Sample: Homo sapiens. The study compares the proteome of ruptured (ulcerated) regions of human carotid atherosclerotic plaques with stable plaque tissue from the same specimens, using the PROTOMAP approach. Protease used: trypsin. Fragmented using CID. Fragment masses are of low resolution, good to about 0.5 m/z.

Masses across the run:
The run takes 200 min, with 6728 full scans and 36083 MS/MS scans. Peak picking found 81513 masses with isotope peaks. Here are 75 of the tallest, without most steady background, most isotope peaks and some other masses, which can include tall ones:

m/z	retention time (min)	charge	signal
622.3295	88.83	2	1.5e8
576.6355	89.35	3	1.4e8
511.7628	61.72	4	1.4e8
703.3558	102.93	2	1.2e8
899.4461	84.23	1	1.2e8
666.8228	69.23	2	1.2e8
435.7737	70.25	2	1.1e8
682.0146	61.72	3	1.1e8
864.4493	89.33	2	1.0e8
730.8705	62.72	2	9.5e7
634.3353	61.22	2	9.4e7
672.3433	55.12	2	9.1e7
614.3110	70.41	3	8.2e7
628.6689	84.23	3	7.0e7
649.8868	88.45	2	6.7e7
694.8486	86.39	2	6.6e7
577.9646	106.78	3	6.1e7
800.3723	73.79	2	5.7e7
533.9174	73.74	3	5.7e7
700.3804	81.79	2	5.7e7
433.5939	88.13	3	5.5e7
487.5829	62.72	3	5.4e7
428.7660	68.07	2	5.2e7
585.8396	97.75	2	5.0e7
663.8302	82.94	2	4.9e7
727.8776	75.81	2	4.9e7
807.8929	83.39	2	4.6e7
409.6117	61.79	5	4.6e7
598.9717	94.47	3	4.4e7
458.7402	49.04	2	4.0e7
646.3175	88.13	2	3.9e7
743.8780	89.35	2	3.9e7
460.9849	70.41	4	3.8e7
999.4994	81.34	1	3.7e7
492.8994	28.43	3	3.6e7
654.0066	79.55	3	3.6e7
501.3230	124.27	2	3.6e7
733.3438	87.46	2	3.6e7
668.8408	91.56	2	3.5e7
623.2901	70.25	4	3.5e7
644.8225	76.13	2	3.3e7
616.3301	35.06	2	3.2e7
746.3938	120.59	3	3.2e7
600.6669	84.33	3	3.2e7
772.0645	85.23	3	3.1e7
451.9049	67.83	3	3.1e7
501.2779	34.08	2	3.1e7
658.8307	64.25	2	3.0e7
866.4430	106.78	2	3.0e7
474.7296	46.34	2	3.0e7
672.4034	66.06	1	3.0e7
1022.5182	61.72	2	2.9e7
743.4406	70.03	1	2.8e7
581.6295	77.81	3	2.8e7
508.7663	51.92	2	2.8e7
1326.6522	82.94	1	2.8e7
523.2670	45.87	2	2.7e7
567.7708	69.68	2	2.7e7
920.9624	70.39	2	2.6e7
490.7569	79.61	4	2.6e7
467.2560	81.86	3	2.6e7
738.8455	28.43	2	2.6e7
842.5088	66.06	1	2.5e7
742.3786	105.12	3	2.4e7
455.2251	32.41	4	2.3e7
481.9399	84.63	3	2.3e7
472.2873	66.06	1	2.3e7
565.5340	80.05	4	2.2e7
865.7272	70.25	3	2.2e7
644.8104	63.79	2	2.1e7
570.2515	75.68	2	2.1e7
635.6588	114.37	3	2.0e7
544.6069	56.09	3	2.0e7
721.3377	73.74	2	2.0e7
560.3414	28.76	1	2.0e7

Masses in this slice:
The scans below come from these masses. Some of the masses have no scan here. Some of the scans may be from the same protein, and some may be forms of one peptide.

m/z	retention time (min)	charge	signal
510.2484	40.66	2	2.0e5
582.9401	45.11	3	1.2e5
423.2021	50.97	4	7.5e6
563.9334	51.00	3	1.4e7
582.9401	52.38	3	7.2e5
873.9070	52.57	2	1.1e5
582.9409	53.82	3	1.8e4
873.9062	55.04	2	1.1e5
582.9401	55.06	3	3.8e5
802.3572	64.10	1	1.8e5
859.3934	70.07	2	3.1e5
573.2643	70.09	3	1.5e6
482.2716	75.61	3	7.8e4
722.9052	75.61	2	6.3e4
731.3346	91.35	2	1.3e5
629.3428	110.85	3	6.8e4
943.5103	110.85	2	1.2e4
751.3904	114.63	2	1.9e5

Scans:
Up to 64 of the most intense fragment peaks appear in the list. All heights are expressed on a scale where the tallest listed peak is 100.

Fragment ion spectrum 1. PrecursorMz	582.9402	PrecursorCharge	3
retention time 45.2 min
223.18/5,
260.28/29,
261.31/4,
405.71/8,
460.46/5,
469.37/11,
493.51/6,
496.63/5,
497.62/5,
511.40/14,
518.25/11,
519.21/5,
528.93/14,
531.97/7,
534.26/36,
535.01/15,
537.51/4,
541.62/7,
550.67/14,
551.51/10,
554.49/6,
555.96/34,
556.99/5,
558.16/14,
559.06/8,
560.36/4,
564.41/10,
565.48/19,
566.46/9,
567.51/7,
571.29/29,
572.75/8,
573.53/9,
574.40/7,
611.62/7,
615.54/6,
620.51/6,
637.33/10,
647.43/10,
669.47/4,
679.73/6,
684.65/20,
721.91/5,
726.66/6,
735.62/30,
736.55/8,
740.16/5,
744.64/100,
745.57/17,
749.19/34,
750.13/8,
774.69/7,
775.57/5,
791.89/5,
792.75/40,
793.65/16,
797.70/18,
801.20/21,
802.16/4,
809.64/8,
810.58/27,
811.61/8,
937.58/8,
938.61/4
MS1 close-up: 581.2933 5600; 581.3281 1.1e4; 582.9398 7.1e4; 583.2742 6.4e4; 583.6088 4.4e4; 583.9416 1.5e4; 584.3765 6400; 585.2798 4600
Possible peptides:
1) YSEKED(+57.02)KYEEEIK	0.75
2) YSEKE(+57.02)DKYEEEIK	0.05
3) YSEKEDK(+57.02)YEEEIK	0.05
4) anything else	0.15
The fragments leave the site open.
Protein: Isoform 2 of Tropomyosin alpha-4 chain (TPM4, P67936-2) (or a close relative)
Annotation for the leading candidate: a2 at 223.18; y2 at 260.28; b7++ at 469.37; y4 at 518.25; y4 M+1 at 519.21; b12+++ at 534.26; b8++ at 550.67; y8++ at 555.96; b9++ at 615.54; b5 at 637.33; y5 at 647.43; y10++ at 684.65; b11-H2O++ at 735.62; b11++ at 744.64; y11++ at 749.19; y12++ at 792.75; b12++ at 801.20; y6 at 810.58; y6 M+1 at 811.61; b7 at 937.58

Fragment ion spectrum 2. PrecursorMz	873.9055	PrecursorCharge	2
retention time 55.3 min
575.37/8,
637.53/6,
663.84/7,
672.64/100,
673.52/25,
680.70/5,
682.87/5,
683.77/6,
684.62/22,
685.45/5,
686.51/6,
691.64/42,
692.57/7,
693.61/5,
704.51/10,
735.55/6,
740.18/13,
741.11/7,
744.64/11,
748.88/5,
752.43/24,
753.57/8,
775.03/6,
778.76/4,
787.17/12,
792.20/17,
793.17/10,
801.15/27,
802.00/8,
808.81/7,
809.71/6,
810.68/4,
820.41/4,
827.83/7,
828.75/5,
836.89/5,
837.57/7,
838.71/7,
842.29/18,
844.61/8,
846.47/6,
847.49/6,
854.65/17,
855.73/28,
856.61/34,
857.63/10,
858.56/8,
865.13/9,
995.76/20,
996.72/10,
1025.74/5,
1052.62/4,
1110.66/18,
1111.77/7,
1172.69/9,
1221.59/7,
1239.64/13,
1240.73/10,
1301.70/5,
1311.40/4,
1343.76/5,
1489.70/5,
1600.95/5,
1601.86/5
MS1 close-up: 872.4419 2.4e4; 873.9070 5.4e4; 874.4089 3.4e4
Possible peptides:
1) YSEKEDKYEEE(+57.02)IK	0.50
2) YSEKEDKYEE(+57.02)EIK	0.25
3) anything else	0.25
The fragments leave the site open.
Protein: Isoform 2 of Tropomyosin alpha-4 chain (TPM4, P67936-2) (or a close relative), if the peptide is right
Annotation for the leading candidate: y4 at 575.37; b5 at 637.53; y10++ at 684.62; y5-H2O at 686.51; y5 at 704.51; y11-H2O++ at 740.18; b11++ at 744.64; b6 at 752.43; b6 M+1 at 753.57; b12++ at 801.15; p-H2O++ at 865.13; y7 at 995.76; y7 M+1 at 996.72; y8 at 1110.66; y8 M+1 at 1111.77; b9 at 1172.69; y9 at 1239.64; y9 M+1 at 1240.73; b10 at 1301.70; b12 at 1600.95; b12 M+1 at 1601.86

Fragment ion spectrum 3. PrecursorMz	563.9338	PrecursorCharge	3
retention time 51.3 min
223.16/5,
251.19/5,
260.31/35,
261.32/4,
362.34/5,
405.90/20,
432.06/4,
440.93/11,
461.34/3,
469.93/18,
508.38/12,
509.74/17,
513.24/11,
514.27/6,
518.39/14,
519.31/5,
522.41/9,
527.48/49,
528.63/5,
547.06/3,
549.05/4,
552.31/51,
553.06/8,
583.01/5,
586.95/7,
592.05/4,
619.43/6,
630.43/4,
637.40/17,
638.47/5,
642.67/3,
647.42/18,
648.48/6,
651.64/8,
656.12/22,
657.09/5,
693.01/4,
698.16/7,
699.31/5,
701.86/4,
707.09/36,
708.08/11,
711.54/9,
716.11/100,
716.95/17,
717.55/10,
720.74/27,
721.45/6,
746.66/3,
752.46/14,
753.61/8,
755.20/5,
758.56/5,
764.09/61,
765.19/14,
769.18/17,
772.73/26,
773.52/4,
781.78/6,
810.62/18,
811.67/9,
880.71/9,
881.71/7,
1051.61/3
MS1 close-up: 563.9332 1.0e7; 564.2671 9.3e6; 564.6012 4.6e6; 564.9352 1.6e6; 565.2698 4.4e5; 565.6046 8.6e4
Possible peptides:
1) YSEKEDKYEEEIK	0.99
Protein: Isoform 2 of Tropomyosin alpha-4 chain (TPM4, P67936-2) (or a close relative)
Annotation: a2 at 223.16; b2 at 251.19; y2 at 260.31; y6++ at 405.90; b7++ at 440.93; y7++ at 469.93; b4 at 508.38; b8-H2O++ at 513.24; y4 at 518.39; y4 M+1 at 519.31; b8++ at 522.41; y8++ at 527.48; b9++ at 586.95; y9++ at 592.05; b5-H2O at 619.43; y5-NH3 at 630.43; b5 at 637.40; b5 M+1 at 638.47; y5 at 647.42; y5 M+1 at 648.48; b10++ at 651.64; y10++ at 656.12; b11-H2O++ at 707.09; y11-H2O++ at 711.54; b11++ at 716.11; y11++ at 720.74; b6 at 752.46; b6 M+1 at 753.61; y12++ at 764.09; b12++ at 772.73; y6 at 810.62; y6 M+1 at 811.67

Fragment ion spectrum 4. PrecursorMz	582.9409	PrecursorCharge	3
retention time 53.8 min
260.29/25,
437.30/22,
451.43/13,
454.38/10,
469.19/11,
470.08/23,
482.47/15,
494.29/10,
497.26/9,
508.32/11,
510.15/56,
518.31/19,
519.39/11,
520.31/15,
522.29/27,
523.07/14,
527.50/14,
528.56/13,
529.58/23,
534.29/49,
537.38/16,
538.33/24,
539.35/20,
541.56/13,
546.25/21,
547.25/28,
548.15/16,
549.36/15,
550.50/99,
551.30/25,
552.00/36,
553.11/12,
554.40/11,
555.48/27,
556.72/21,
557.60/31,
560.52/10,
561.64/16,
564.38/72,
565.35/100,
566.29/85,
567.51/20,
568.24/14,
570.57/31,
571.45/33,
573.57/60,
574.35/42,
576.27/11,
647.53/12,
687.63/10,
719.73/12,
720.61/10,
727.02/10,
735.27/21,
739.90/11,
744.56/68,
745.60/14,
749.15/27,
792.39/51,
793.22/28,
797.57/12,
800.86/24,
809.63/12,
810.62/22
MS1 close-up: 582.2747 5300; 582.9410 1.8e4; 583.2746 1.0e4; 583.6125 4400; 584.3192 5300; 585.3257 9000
Possible peptides:
1) YSE(+57.02)KEDKYEEEIK	0.20
2) YSEKED(+57.02)KYEEEIK	0.20
3) YSEKE(+57.02)DKYEEEIK	0.15
4) (+57.02)-YSEKEDKYEEEIK	0.10
5) anything else	0.35
The fragments leave the site open.
Protein: Isoform 2 of Tropomyosin alpha-4 chain (TPM4, P67936-2) (or a close relative), if the peptide is right
Annotation for the leading candidate: y2 at 260.29; b3 at 437.30; b7++ at 469.19; y7++ at 470.08; y4 at 518.31; y8++ at 527.50; b12+++ at 534.29; b4-H2O at 547.25; b8++ at 550.50; b4 at 565.35; b11++ at 744.56; y11++ at 749.15; y12++ at 792.39; b12++ at 800.86

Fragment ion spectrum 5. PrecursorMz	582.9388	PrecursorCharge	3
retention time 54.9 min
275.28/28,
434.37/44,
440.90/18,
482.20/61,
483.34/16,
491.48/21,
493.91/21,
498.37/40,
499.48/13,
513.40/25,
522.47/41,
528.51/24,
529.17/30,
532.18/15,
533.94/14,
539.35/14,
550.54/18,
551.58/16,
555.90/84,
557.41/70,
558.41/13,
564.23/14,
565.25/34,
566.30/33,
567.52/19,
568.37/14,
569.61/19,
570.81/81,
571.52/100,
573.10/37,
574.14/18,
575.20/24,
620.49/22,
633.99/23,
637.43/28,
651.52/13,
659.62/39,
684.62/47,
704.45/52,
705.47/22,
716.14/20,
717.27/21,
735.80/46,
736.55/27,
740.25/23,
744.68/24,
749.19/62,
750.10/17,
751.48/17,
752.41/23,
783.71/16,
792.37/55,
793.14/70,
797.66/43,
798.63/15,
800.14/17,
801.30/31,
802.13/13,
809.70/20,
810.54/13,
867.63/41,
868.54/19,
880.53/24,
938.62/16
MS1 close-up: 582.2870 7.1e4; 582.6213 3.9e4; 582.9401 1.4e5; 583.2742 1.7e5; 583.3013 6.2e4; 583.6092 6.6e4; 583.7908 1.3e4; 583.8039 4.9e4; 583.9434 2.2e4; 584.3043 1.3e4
Compared with scan 3, the neutral mass is about 57.01 Da heavier. The peaks in common include scan 3's b5, b6, b7++, b8++ and b10++. Moved by the same mass, divided by the ion's charge: that scan's b11++ to 744.68, b12++ to 801.30, y5 to 704.45, y6 to 867.63, y6++ to 434.37.
Possible peptides:
1) YSEKEDKYEEE(+57.02)IK	0.50
2) YSEKEDKYEE(+57.02)EIK	0.20
3) anything else	0.30
The fragments leave the site open.
Protein: Isoform 2 of Tropomyosin alpha-4 chain (TPM4, P67936-2) (or a close relative), if the peptide is right
Annotation for the leading candidate: y6++ at 434.37; b7++ at 440.90; y7++ at 498.37; b8++ at 522.47; y8++ at 555.90; y9++ or b5-NH3 at 620.49; b5 at 637.43; b10++ at 651.52; y10++ at 684.62; y5 at 704.45; y5 M+1 at 705.47; b11++ at 744.68; y11++ at 749.19; b6 at 752.41; b12++ at 801.30; y6 at 867.63; y6 M+1 at 868.54; b7 at 880.53

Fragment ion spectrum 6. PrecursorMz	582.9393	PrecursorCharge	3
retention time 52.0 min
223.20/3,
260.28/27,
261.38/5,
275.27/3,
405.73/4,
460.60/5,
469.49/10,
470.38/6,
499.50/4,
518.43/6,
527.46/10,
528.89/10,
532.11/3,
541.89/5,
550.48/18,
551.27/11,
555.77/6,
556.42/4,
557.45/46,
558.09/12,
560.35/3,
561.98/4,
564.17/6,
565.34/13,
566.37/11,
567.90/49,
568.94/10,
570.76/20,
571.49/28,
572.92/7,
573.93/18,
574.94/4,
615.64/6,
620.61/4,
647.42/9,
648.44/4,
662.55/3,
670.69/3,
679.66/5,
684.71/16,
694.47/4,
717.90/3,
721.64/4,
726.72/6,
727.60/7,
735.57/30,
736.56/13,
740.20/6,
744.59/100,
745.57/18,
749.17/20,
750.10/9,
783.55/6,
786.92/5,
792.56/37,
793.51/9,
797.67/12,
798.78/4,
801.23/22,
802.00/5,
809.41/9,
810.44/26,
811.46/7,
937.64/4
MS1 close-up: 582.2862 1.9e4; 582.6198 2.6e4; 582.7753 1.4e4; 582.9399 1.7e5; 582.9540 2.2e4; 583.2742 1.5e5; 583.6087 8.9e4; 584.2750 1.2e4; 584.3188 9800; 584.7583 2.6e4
Possible peptides:
1) YSEKED(+57.02)KYEEEIK	0.35
2) YSEKE(+57.02)DKYEEEIK	0.25
3) YSEK(+57.02)EDKYEEEIK	0.05
4) YSE(+57.02)KEDKYEEEIK	0.05
5) anything else	0.30
The fragments leave the site open.
Protein: Isoform 2 of Tropomyosin alpha-4 chain (TPM4, P67936-2) (or a close relative), if the peptide is right
Annotation for the leading candidate: a2 at 223.20; y2 at 260.28; b7++ at 469.49; y4 at 518.43; y8++ at 555.77; y5 at 647.42; y5 M+1 at 648.44; y10++ at 684.71; b11-H2O++ at 735.57; b11++ at 744.59; y11++ at 749.17; y12++ at 792.56; b12++ at 801.23; b6 at 809.41; y6 at 810.44; y6 M+1 at 811.46

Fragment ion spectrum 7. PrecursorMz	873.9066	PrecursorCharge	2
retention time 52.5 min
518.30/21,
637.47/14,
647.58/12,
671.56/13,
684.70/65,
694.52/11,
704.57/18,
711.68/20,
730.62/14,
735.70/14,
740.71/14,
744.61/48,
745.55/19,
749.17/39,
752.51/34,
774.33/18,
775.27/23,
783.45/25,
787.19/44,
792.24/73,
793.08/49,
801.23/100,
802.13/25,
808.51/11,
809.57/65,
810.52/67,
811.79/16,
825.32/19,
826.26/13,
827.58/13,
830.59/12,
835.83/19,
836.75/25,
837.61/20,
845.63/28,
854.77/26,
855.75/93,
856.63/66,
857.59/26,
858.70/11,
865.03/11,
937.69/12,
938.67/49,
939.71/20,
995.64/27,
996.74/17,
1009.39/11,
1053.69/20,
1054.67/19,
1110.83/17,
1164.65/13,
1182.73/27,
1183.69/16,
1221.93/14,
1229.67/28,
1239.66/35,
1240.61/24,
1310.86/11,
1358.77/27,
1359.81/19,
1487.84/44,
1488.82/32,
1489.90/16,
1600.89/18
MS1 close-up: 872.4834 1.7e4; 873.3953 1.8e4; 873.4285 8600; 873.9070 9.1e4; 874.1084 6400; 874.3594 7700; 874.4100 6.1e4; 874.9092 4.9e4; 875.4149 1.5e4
Possible peptides:
1) YSE(+57.02)KEDKYEEEIK	0.30
2) YSEKE(+57.02)DKYEEEIK	0.20
3) YSEKED(+57.02)KYEEEIK	0.15
4) YSEK(+57.02)EDKYEEEIK	0.05
5) anything else	0.30
The fragments leave the site open.
Protein: Isoform 2 of Tropomyosin alpha-4 chain (TPM4, P67936-2) (or a close relative), if the peptide is right
Annotation for the leading candidate: y4 at 518.30; y5 at 647.58; b5 at 694.52; b11++ at 744.61; y11++ at 749.17; b12++ at 801.23; b6 at 809.57; y6 at 810.52; p-H2O++ at 865.03; b7 at 937.69; y7 at 938.67; y7 M+1 at 939.71; y8 at 1053.69; y9 at 1182.73; y9 M+1 at 1183.69; b9 at 1229.67; y10 at 1310.86; b10 at 1358.77; b10 M+1 at 1359.81; b11 at 1487.84; b11 M+1 at 1488.82; b12 at 1600.89

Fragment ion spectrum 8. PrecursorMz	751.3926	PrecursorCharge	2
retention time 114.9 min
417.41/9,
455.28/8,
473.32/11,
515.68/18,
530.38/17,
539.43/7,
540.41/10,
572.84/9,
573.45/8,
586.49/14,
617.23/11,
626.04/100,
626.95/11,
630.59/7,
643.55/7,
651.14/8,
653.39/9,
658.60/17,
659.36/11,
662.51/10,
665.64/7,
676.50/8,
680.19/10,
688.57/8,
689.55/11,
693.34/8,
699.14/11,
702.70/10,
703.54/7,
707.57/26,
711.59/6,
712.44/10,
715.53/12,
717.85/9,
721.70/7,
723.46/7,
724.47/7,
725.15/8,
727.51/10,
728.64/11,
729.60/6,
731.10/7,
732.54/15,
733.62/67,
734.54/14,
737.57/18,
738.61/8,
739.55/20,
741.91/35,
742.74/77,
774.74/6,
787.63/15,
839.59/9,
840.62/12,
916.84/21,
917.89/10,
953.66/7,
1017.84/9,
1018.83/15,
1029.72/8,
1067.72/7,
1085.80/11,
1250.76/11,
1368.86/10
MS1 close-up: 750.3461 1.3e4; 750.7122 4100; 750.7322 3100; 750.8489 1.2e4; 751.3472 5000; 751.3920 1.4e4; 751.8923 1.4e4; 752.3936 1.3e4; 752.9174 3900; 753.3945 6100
Possible peptides:
1) (+27.99)-TIDDLEEKLAQAK	0.85
2) anything else	0.15
Protein: Isoform 2 of Tropomyosin alpha-4 chain (TPM4, P67936-2) (or a close relative)
Annotation: y4 at 417.41; b4-H2O at 455.28; b4 at 473.32; y9++ at 515.68; y5 at 530.38; b5 at 586.49; y11++ at 630.59; y6 at 658.60; b6 at 715.53; p-H2O++ at 742.74; y7 at 787.63; y8 at 916.84; y8 M+1 at 917.89; y9 at 1029.72; b9-H2O at 1067.72; b9 at 1085.80

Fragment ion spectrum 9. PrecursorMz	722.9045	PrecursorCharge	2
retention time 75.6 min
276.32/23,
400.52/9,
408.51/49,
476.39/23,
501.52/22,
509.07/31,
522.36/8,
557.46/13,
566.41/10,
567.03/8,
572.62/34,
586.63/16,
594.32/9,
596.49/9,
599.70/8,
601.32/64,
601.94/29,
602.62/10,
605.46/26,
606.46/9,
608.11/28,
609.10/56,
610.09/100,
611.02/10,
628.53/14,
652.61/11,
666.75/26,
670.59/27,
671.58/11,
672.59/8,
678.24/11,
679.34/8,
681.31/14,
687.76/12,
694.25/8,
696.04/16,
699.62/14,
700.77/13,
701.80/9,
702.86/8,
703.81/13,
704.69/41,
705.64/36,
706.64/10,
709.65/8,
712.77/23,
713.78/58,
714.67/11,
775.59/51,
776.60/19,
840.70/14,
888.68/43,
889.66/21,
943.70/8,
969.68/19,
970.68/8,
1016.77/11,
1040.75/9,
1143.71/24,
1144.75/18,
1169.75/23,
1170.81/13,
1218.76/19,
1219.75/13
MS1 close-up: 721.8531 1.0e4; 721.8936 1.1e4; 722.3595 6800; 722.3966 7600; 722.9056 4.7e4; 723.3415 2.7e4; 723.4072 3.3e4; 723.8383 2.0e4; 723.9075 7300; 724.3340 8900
Possible peptides:
1) LLSDKLK(+42.01)EAETR	0.90
Protein: Isoform 2 of Tropomyosin alpha-4 chain (TPM4, P67936-2) (or a close relative)
Annotation: y2 at 276.32; y4 at 476.39; y8++ at 509.07; b5 at 557.46; y9++ at 566.41; y5 at 605.46; y5 M+1 at 606.46; y10++ at 610.09; b6-H2O at 652.61; y11++ at 666.75; b6 at 670.59; b6 M+1 at 671.58; p-H2O++ at 713.78; y6 at 775.59; y6 M+1 at 776.60; b7 at 840.70; y7 at 888.68; y7 M+1 at 889.66; b8 at 969.68; b8 M+1 at 970.68; y8 at 1016.77; b9 at 1040.75; b10 at 1169.75; b10 M+1 at 1170.81; y10 at 1218.76; y10 M+1 at 1219.75

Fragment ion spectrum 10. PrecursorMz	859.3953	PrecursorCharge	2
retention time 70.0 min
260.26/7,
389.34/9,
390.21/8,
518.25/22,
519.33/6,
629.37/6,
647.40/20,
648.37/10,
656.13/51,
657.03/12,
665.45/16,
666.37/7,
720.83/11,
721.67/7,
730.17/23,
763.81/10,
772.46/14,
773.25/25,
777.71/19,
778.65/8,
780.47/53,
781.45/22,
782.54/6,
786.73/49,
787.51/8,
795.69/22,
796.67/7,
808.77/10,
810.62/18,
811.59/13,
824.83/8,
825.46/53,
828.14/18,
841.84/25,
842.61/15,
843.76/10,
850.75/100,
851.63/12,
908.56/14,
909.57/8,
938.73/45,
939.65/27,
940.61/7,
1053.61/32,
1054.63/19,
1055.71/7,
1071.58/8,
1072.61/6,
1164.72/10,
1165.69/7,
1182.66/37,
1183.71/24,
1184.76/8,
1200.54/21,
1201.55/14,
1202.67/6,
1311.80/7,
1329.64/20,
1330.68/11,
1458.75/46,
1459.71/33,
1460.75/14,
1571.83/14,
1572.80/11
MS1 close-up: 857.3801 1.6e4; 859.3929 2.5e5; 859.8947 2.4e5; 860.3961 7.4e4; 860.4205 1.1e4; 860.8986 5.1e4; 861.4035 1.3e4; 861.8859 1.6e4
Compared with scan 3, this peptide measures about 28.00 Da heavier. Recurring here: that scan's y2, y6 and y10++. Moved by the same mass, divided by the ion's charge: that scan's b5 to 665.45, b6 to 780.47, b11++ to 730.17, b12++ to 786.73.
Possible peptides:
1) (+27.99)-YSEKEDKYEEEIK	0.90
Protein: Isoform 2 of Tropomyosin alpha-4 chain (TPM4, P67936-2) (or a close relative)
Annotation: y2 at 260.26; y3 at 389.34; y4 or b4-H2O at 518.25; y5-H2O at 629.37; y5 or b5-H2O at 647.40; y10++ at 656.13; b5 at 665.45; b5 M+1 at 666.37; y11++ or b11-H2O++ at 720.83; b11++ at 730.17; b6 at 780.47; b6 M+1 at 781.45; b12++ at 786.73; y6 at 810.62; p-H2O++ at 850.75; b7 at 908.56; b7 M+1 at 909.57; y7 at 938.73; y7 M+1 at 939.65; y8 at 1053.61; y8 M+1 at 1054.63; b8 at 1071.58; b8 M+1 at 1072.61; y9-H2O at 1164.72; y9 at 1182.66; y9 M+1 at 1183.71; b9 at 1200.54; b9 M+1 at 1201.55; b10-H2O at 1311.80; b10 at 1329.64; b10 M+1 at 1330.68; b11 at 1458.75; b11 M+1 at 1459.71; b12 at 1571.83; b12 M+1 at 1572.80

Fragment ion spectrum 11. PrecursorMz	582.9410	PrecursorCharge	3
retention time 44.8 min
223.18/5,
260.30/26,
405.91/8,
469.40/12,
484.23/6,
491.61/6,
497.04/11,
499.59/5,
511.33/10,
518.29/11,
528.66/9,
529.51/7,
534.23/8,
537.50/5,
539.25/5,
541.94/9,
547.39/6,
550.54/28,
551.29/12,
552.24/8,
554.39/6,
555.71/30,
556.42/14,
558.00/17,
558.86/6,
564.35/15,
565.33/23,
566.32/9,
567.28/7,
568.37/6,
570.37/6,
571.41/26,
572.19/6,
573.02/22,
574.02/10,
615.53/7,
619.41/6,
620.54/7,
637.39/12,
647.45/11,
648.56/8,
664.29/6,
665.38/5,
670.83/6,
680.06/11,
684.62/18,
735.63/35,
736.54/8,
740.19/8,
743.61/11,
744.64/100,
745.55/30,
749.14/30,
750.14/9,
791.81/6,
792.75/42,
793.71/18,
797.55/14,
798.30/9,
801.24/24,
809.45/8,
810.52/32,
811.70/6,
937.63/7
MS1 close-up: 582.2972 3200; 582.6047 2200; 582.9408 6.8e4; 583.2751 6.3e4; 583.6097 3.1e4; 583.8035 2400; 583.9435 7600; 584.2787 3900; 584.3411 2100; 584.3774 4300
Against scan 3, this peptide measures about 57.02 Da heavier. Recurring here: scan 3's b5, y2, y4, y5, y6 and y6++. Shifted by that mass, divided by the ion's charge: scan 3's b6 to 809.45, b7++ to 469.40, b9++ to 615.53, b10++ to 680.06, b11++ to 744.64.
Possible peptides:
1) YSEKED(+57.02)KYEEEIK	0.75
2) YSEKEDK(+57.02)YEEEIK	0.05
3) anything else	0.20
The fragments leave the site open.
Protein: Isoform 2 of Tropomyosin alpha-4 chain (TPM4, P67936-2) (or a close relative)
Annotation for the leading candidate: a2 at 223.18; y2 at 260.30; y6++ at 405.91; b7++ at 469.40; y4 at 518.29; b8-H2O++ at 541.94; y8++ at 555.71; b9++ at 615.53; b5-H2O at 619.41; y9++ at 620.54; b5 at 637.39; y5 at 647.45; b10-H2O++ at 670.83; b10++ at 680.06; y10++ at 684.62; b11-H2O++ at 735.63; b11++ at 744.64; y11++ at 749.14; y12++ at 792.75; b12++ at 801.24; b6 at 809.45; y6 at 810.52; y6 M+1 at 811.70; b7 at 937.63

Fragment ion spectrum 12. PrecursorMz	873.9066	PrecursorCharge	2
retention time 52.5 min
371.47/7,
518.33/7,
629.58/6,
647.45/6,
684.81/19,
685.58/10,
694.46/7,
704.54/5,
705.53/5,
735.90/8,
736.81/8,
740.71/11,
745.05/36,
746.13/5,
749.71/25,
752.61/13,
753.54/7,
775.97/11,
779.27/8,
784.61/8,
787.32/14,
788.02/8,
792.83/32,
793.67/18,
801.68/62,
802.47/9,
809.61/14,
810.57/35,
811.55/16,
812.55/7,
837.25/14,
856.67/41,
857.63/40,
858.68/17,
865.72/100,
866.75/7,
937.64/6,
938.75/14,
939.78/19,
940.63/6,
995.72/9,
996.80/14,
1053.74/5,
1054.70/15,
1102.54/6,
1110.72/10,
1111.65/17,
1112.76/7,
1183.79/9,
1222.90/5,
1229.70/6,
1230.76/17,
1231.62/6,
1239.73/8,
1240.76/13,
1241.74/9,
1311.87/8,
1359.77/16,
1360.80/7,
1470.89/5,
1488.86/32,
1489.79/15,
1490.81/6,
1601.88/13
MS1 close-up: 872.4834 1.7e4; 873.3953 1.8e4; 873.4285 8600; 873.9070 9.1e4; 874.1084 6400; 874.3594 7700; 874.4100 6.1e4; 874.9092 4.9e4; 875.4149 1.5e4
Against scan 3, the neutral mass is about 57.02 Da heavier. Recurring here: that scan's y5 and y6. Shifted by that mass, divided by the ion's charge: that scan's b5 to 694.46, b6 to 809.61, y10++ to 684.81, y12++ to 792.83.
Possible peptides:
1) YSEKE(+57.02)DKYEEEIK	0.55
2) YSEKED(+57.02)KYEEEIK	0.15
3) anything else	0.30
The fragments leave the site open.
Protein: Isoform 2 of Tropomyosin alpha-4 chain (TPM4, P67936-2) (or a close relative), if the peptide is right
Annotation for the leading candidate: y3-H2O at 371.47; y5-H2O at 629.58; y5 at 647.45; y10++ at 684.81; b5 at 694.46; y12++ at 792.83; b6 at 809.61; y6 at 810.57; y6 M+1 at 811.55; b7 at 937.64; y7 at 938.75; y8 at 1053.74; y9-NH3 at 1222.90; b9 at 1229.70; y9 at 1239.73; b11-NH3 at 1470.89

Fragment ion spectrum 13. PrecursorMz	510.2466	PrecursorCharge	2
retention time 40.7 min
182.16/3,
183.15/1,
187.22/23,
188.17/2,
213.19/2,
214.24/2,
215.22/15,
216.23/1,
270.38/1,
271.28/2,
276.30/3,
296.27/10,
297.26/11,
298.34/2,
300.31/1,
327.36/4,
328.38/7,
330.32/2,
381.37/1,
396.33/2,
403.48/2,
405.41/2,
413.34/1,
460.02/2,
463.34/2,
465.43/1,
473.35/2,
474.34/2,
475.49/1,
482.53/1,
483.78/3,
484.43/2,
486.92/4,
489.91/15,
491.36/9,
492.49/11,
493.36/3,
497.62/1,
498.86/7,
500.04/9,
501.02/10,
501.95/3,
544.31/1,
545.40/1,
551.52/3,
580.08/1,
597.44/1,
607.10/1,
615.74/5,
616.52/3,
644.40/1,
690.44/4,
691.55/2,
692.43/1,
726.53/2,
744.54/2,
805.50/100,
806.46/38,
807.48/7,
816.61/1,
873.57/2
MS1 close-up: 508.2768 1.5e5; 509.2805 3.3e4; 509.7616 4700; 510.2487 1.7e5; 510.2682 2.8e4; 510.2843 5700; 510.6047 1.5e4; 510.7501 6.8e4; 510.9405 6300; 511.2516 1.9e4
Possible peptides:
1) TIDD(+57.02)LEEK	0.70
2) anything else	0.30
Protein: Isoform 2 of Tropomyosin alpha-4 chain (TPM4, P67936-2) (or a close relative), if the peptide is right
Annotation: a2 at 187.22; b2 at 215.22; y2 at 276.30; b3 at 330.32; y3 at 405.41; y5 at 690.44; y5 M+1 at 691.55; b6-H2O at 726.53; y6 at 805.50; y6 M+1 at 806.46; b7 at 873.57

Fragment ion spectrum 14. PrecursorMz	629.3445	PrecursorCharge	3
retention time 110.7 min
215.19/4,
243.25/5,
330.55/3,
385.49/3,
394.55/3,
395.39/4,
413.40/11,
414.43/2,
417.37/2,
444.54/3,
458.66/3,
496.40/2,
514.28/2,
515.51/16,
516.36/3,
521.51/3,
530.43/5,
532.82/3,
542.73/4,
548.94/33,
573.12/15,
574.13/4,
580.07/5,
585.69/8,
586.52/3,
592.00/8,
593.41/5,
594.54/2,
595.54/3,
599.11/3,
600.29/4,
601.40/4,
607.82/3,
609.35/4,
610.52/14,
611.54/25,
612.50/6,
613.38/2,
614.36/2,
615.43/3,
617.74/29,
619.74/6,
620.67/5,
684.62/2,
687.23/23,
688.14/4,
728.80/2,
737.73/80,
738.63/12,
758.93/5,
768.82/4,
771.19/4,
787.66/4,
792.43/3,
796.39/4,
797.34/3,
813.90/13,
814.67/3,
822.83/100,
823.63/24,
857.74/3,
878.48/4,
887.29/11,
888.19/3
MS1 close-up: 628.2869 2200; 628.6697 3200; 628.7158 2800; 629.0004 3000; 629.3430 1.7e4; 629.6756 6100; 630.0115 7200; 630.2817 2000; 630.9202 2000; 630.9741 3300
Compared with scan 8, this peptide measures about 384.24 Da heavier. Shared peaks include that scan's y4, y5, y7 and y9++. Moved by the same mass, divided by the ion's charge: scan 8's y11++ to 822.83 (y14++ here).
Possible peptides:
1) LEK(+42.01)TIDDLEEKLAQAK	0.90
Protein: Isoform 2 of Tropomyosin alpha-4 chain (TPM4, P67936-2) (or a close relative)
Annotation: a2 at 215.19; b2 at 243.25; b3 at 413.40; b3 M+1 at 414.43; y4 at 417.37; b4-H2O at 496.40; b4 at 514.28; y9++ at 515.51; y5 at 530.43; y14+++ at 548.94; y10++ at 573.12; y15+++ at 592.00; b5-NH3 at 610.52; y12++ at 687.23; y13++ at 737.73; y7 at 787.66; y14-H2O++ or y14-NH3++ at 813.90; y14++ at 822.83; y15++ at 887.29

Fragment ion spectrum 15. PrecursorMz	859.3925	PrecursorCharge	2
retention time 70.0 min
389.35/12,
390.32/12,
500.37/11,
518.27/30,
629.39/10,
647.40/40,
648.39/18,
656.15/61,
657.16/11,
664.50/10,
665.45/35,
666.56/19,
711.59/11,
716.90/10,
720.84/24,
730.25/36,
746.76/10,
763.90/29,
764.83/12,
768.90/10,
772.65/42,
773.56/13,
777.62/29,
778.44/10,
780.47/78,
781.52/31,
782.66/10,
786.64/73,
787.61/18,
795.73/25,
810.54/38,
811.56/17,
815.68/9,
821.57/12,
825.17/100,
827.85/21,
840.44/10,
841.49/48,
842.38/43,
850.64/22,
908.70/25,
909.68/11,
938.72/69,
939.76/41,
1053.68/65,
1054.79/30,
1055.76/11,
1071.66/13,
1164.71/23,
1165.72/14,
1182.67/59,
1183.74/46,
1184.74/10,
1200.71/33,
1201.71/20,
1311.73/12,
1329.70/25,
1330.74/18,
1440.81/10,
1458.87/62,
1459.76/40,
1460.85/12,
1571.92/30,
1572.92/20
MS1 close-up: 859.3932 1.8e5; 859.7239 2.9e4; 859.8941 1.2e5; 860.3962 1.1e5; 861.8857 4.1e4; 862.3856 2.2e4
The same precursor as scan 10 and at about the same time. Shared peaks include that scan's b12, b12++, y3, y6, y7, y8, y9 and y10++.
Possible peptides:
1) (+27.99)-YSEKEDKYEEEIK	0.85
2) anything else	0.15
Protein: Isoform 2 of Tropomyosin alpha-4 chain (TPM4, P67936-2) (or a close relative)
Annotation: y3 at 389.35; b3-H2O at 390.32; y4-H2O at 500.37; y5-H2O at 629.39; y5 or b5-H2O at 647.40; y10++ at 656.15; b5 at 665.45; b5 M+1 at 666.56; b11++ at 730.25; b6 at 780.47; b6 M+1 at 781.52; b12++ at 786.64; y6 at 810.54; y6 M+1 at 811.56; p-H2O++ at 850.64; b7 at 908.70; b7 M+1 at 909.68; y7 at 938.72; y7 M+1 at 939.76; y8 at 1053.68; y8 M+1 at 1054.79; b8 at 1071.66; y9-H2O at 1164.71; y9 at 1182.67; y9 M+1 at 1183.74; b9 at 1200.71; b9 M+1 at 1201.71; b10-H2O at 1311.73; b10 at 1329.70; b10 M+1 at 1330.74; b11-H2O at 1440.81; b11 at 1458.87; b11 M+1 at 1459.76; b12 at 1571.92; b12 M+1 at 1572.92

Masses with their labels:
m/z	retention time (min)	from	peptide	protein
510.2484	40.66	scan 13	TIDD(+57.02)LEEK (uncertain)	TPM4 (or a close relative), if the peptide is right
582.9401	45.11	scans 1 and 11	YSEKED(+57.02)KYEEEIK (site uncertain)	TPM4 (or a close relative)
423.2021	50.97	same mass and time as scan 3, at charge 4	YSEKEDKYEEEIK	TPM4 (or a close relative)
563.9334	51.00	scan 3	YSEKEDKYEEEIK	TPM4 (or a close relative)
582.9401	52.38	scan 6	YSEKED(+57.02)KYEEEIK (only a guess)	TPM4 (or a close relative), if the peptide is right
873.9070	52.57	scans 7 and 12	YSEKE(+57.02)DKYEEEIK (uncertain)	TPM4 (or a close relative), if the peptide is right
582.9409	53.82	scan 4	YSE(+57.02)KEDKYEEEIK (only a guess)	TPM4 (or a close relative), if the peptide is right
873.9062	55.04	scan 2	YSEKEDKYEEE(+57.02)IK (only a guess)	TPM4 (or a close relative), if the peptide is right
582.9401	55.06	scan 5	YSEKEDKYEEE(+57.02)IK (uncertain)	TPM4 (or a close relative), if the peptide is right
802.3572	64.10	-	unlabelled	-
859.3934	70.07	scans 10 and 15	(+27.99)-YSEKEDKYEEEIK	TPM4 (or a close relative)
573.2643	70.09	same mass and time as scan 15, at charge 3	(+27.99)-YSEKEDKYEEEIK	TPM4 (or a close relative)
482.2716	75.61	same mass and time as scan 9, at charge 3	LLSDKLK(+42.01)EAETR	TPM4 (or a close relative)
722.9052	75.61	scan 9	LLSDKLK(+42.01)EAETR	TPM4 (or a close relative)
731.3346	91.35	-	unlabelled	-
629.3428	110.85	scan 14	LEK(+42.01)TIDDLEEKLAQAK	TPM4 (or a close relative)
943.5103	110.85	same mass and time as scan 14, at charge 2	LEK(+42.01)TIDDLEEKLAQAK	TPM4 (or a close relative)
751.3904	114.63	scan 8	(+27.99)-TIDDLEEKLAQAK	TPM4 (or a close relative)

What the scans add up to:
- Scans 1, 3, 8, 9, 10, 11, 14 and 15: 4 peptides of Isoform 2 of Tropomyosin alpha-4 chain (TPM4, P67936-2). These scans cover residues 214-238 and 249-264 of its 284 residues. Each could also come from a close relative. Scans 2, 4, 5, 6, 7, 12 and 13 may belong here too.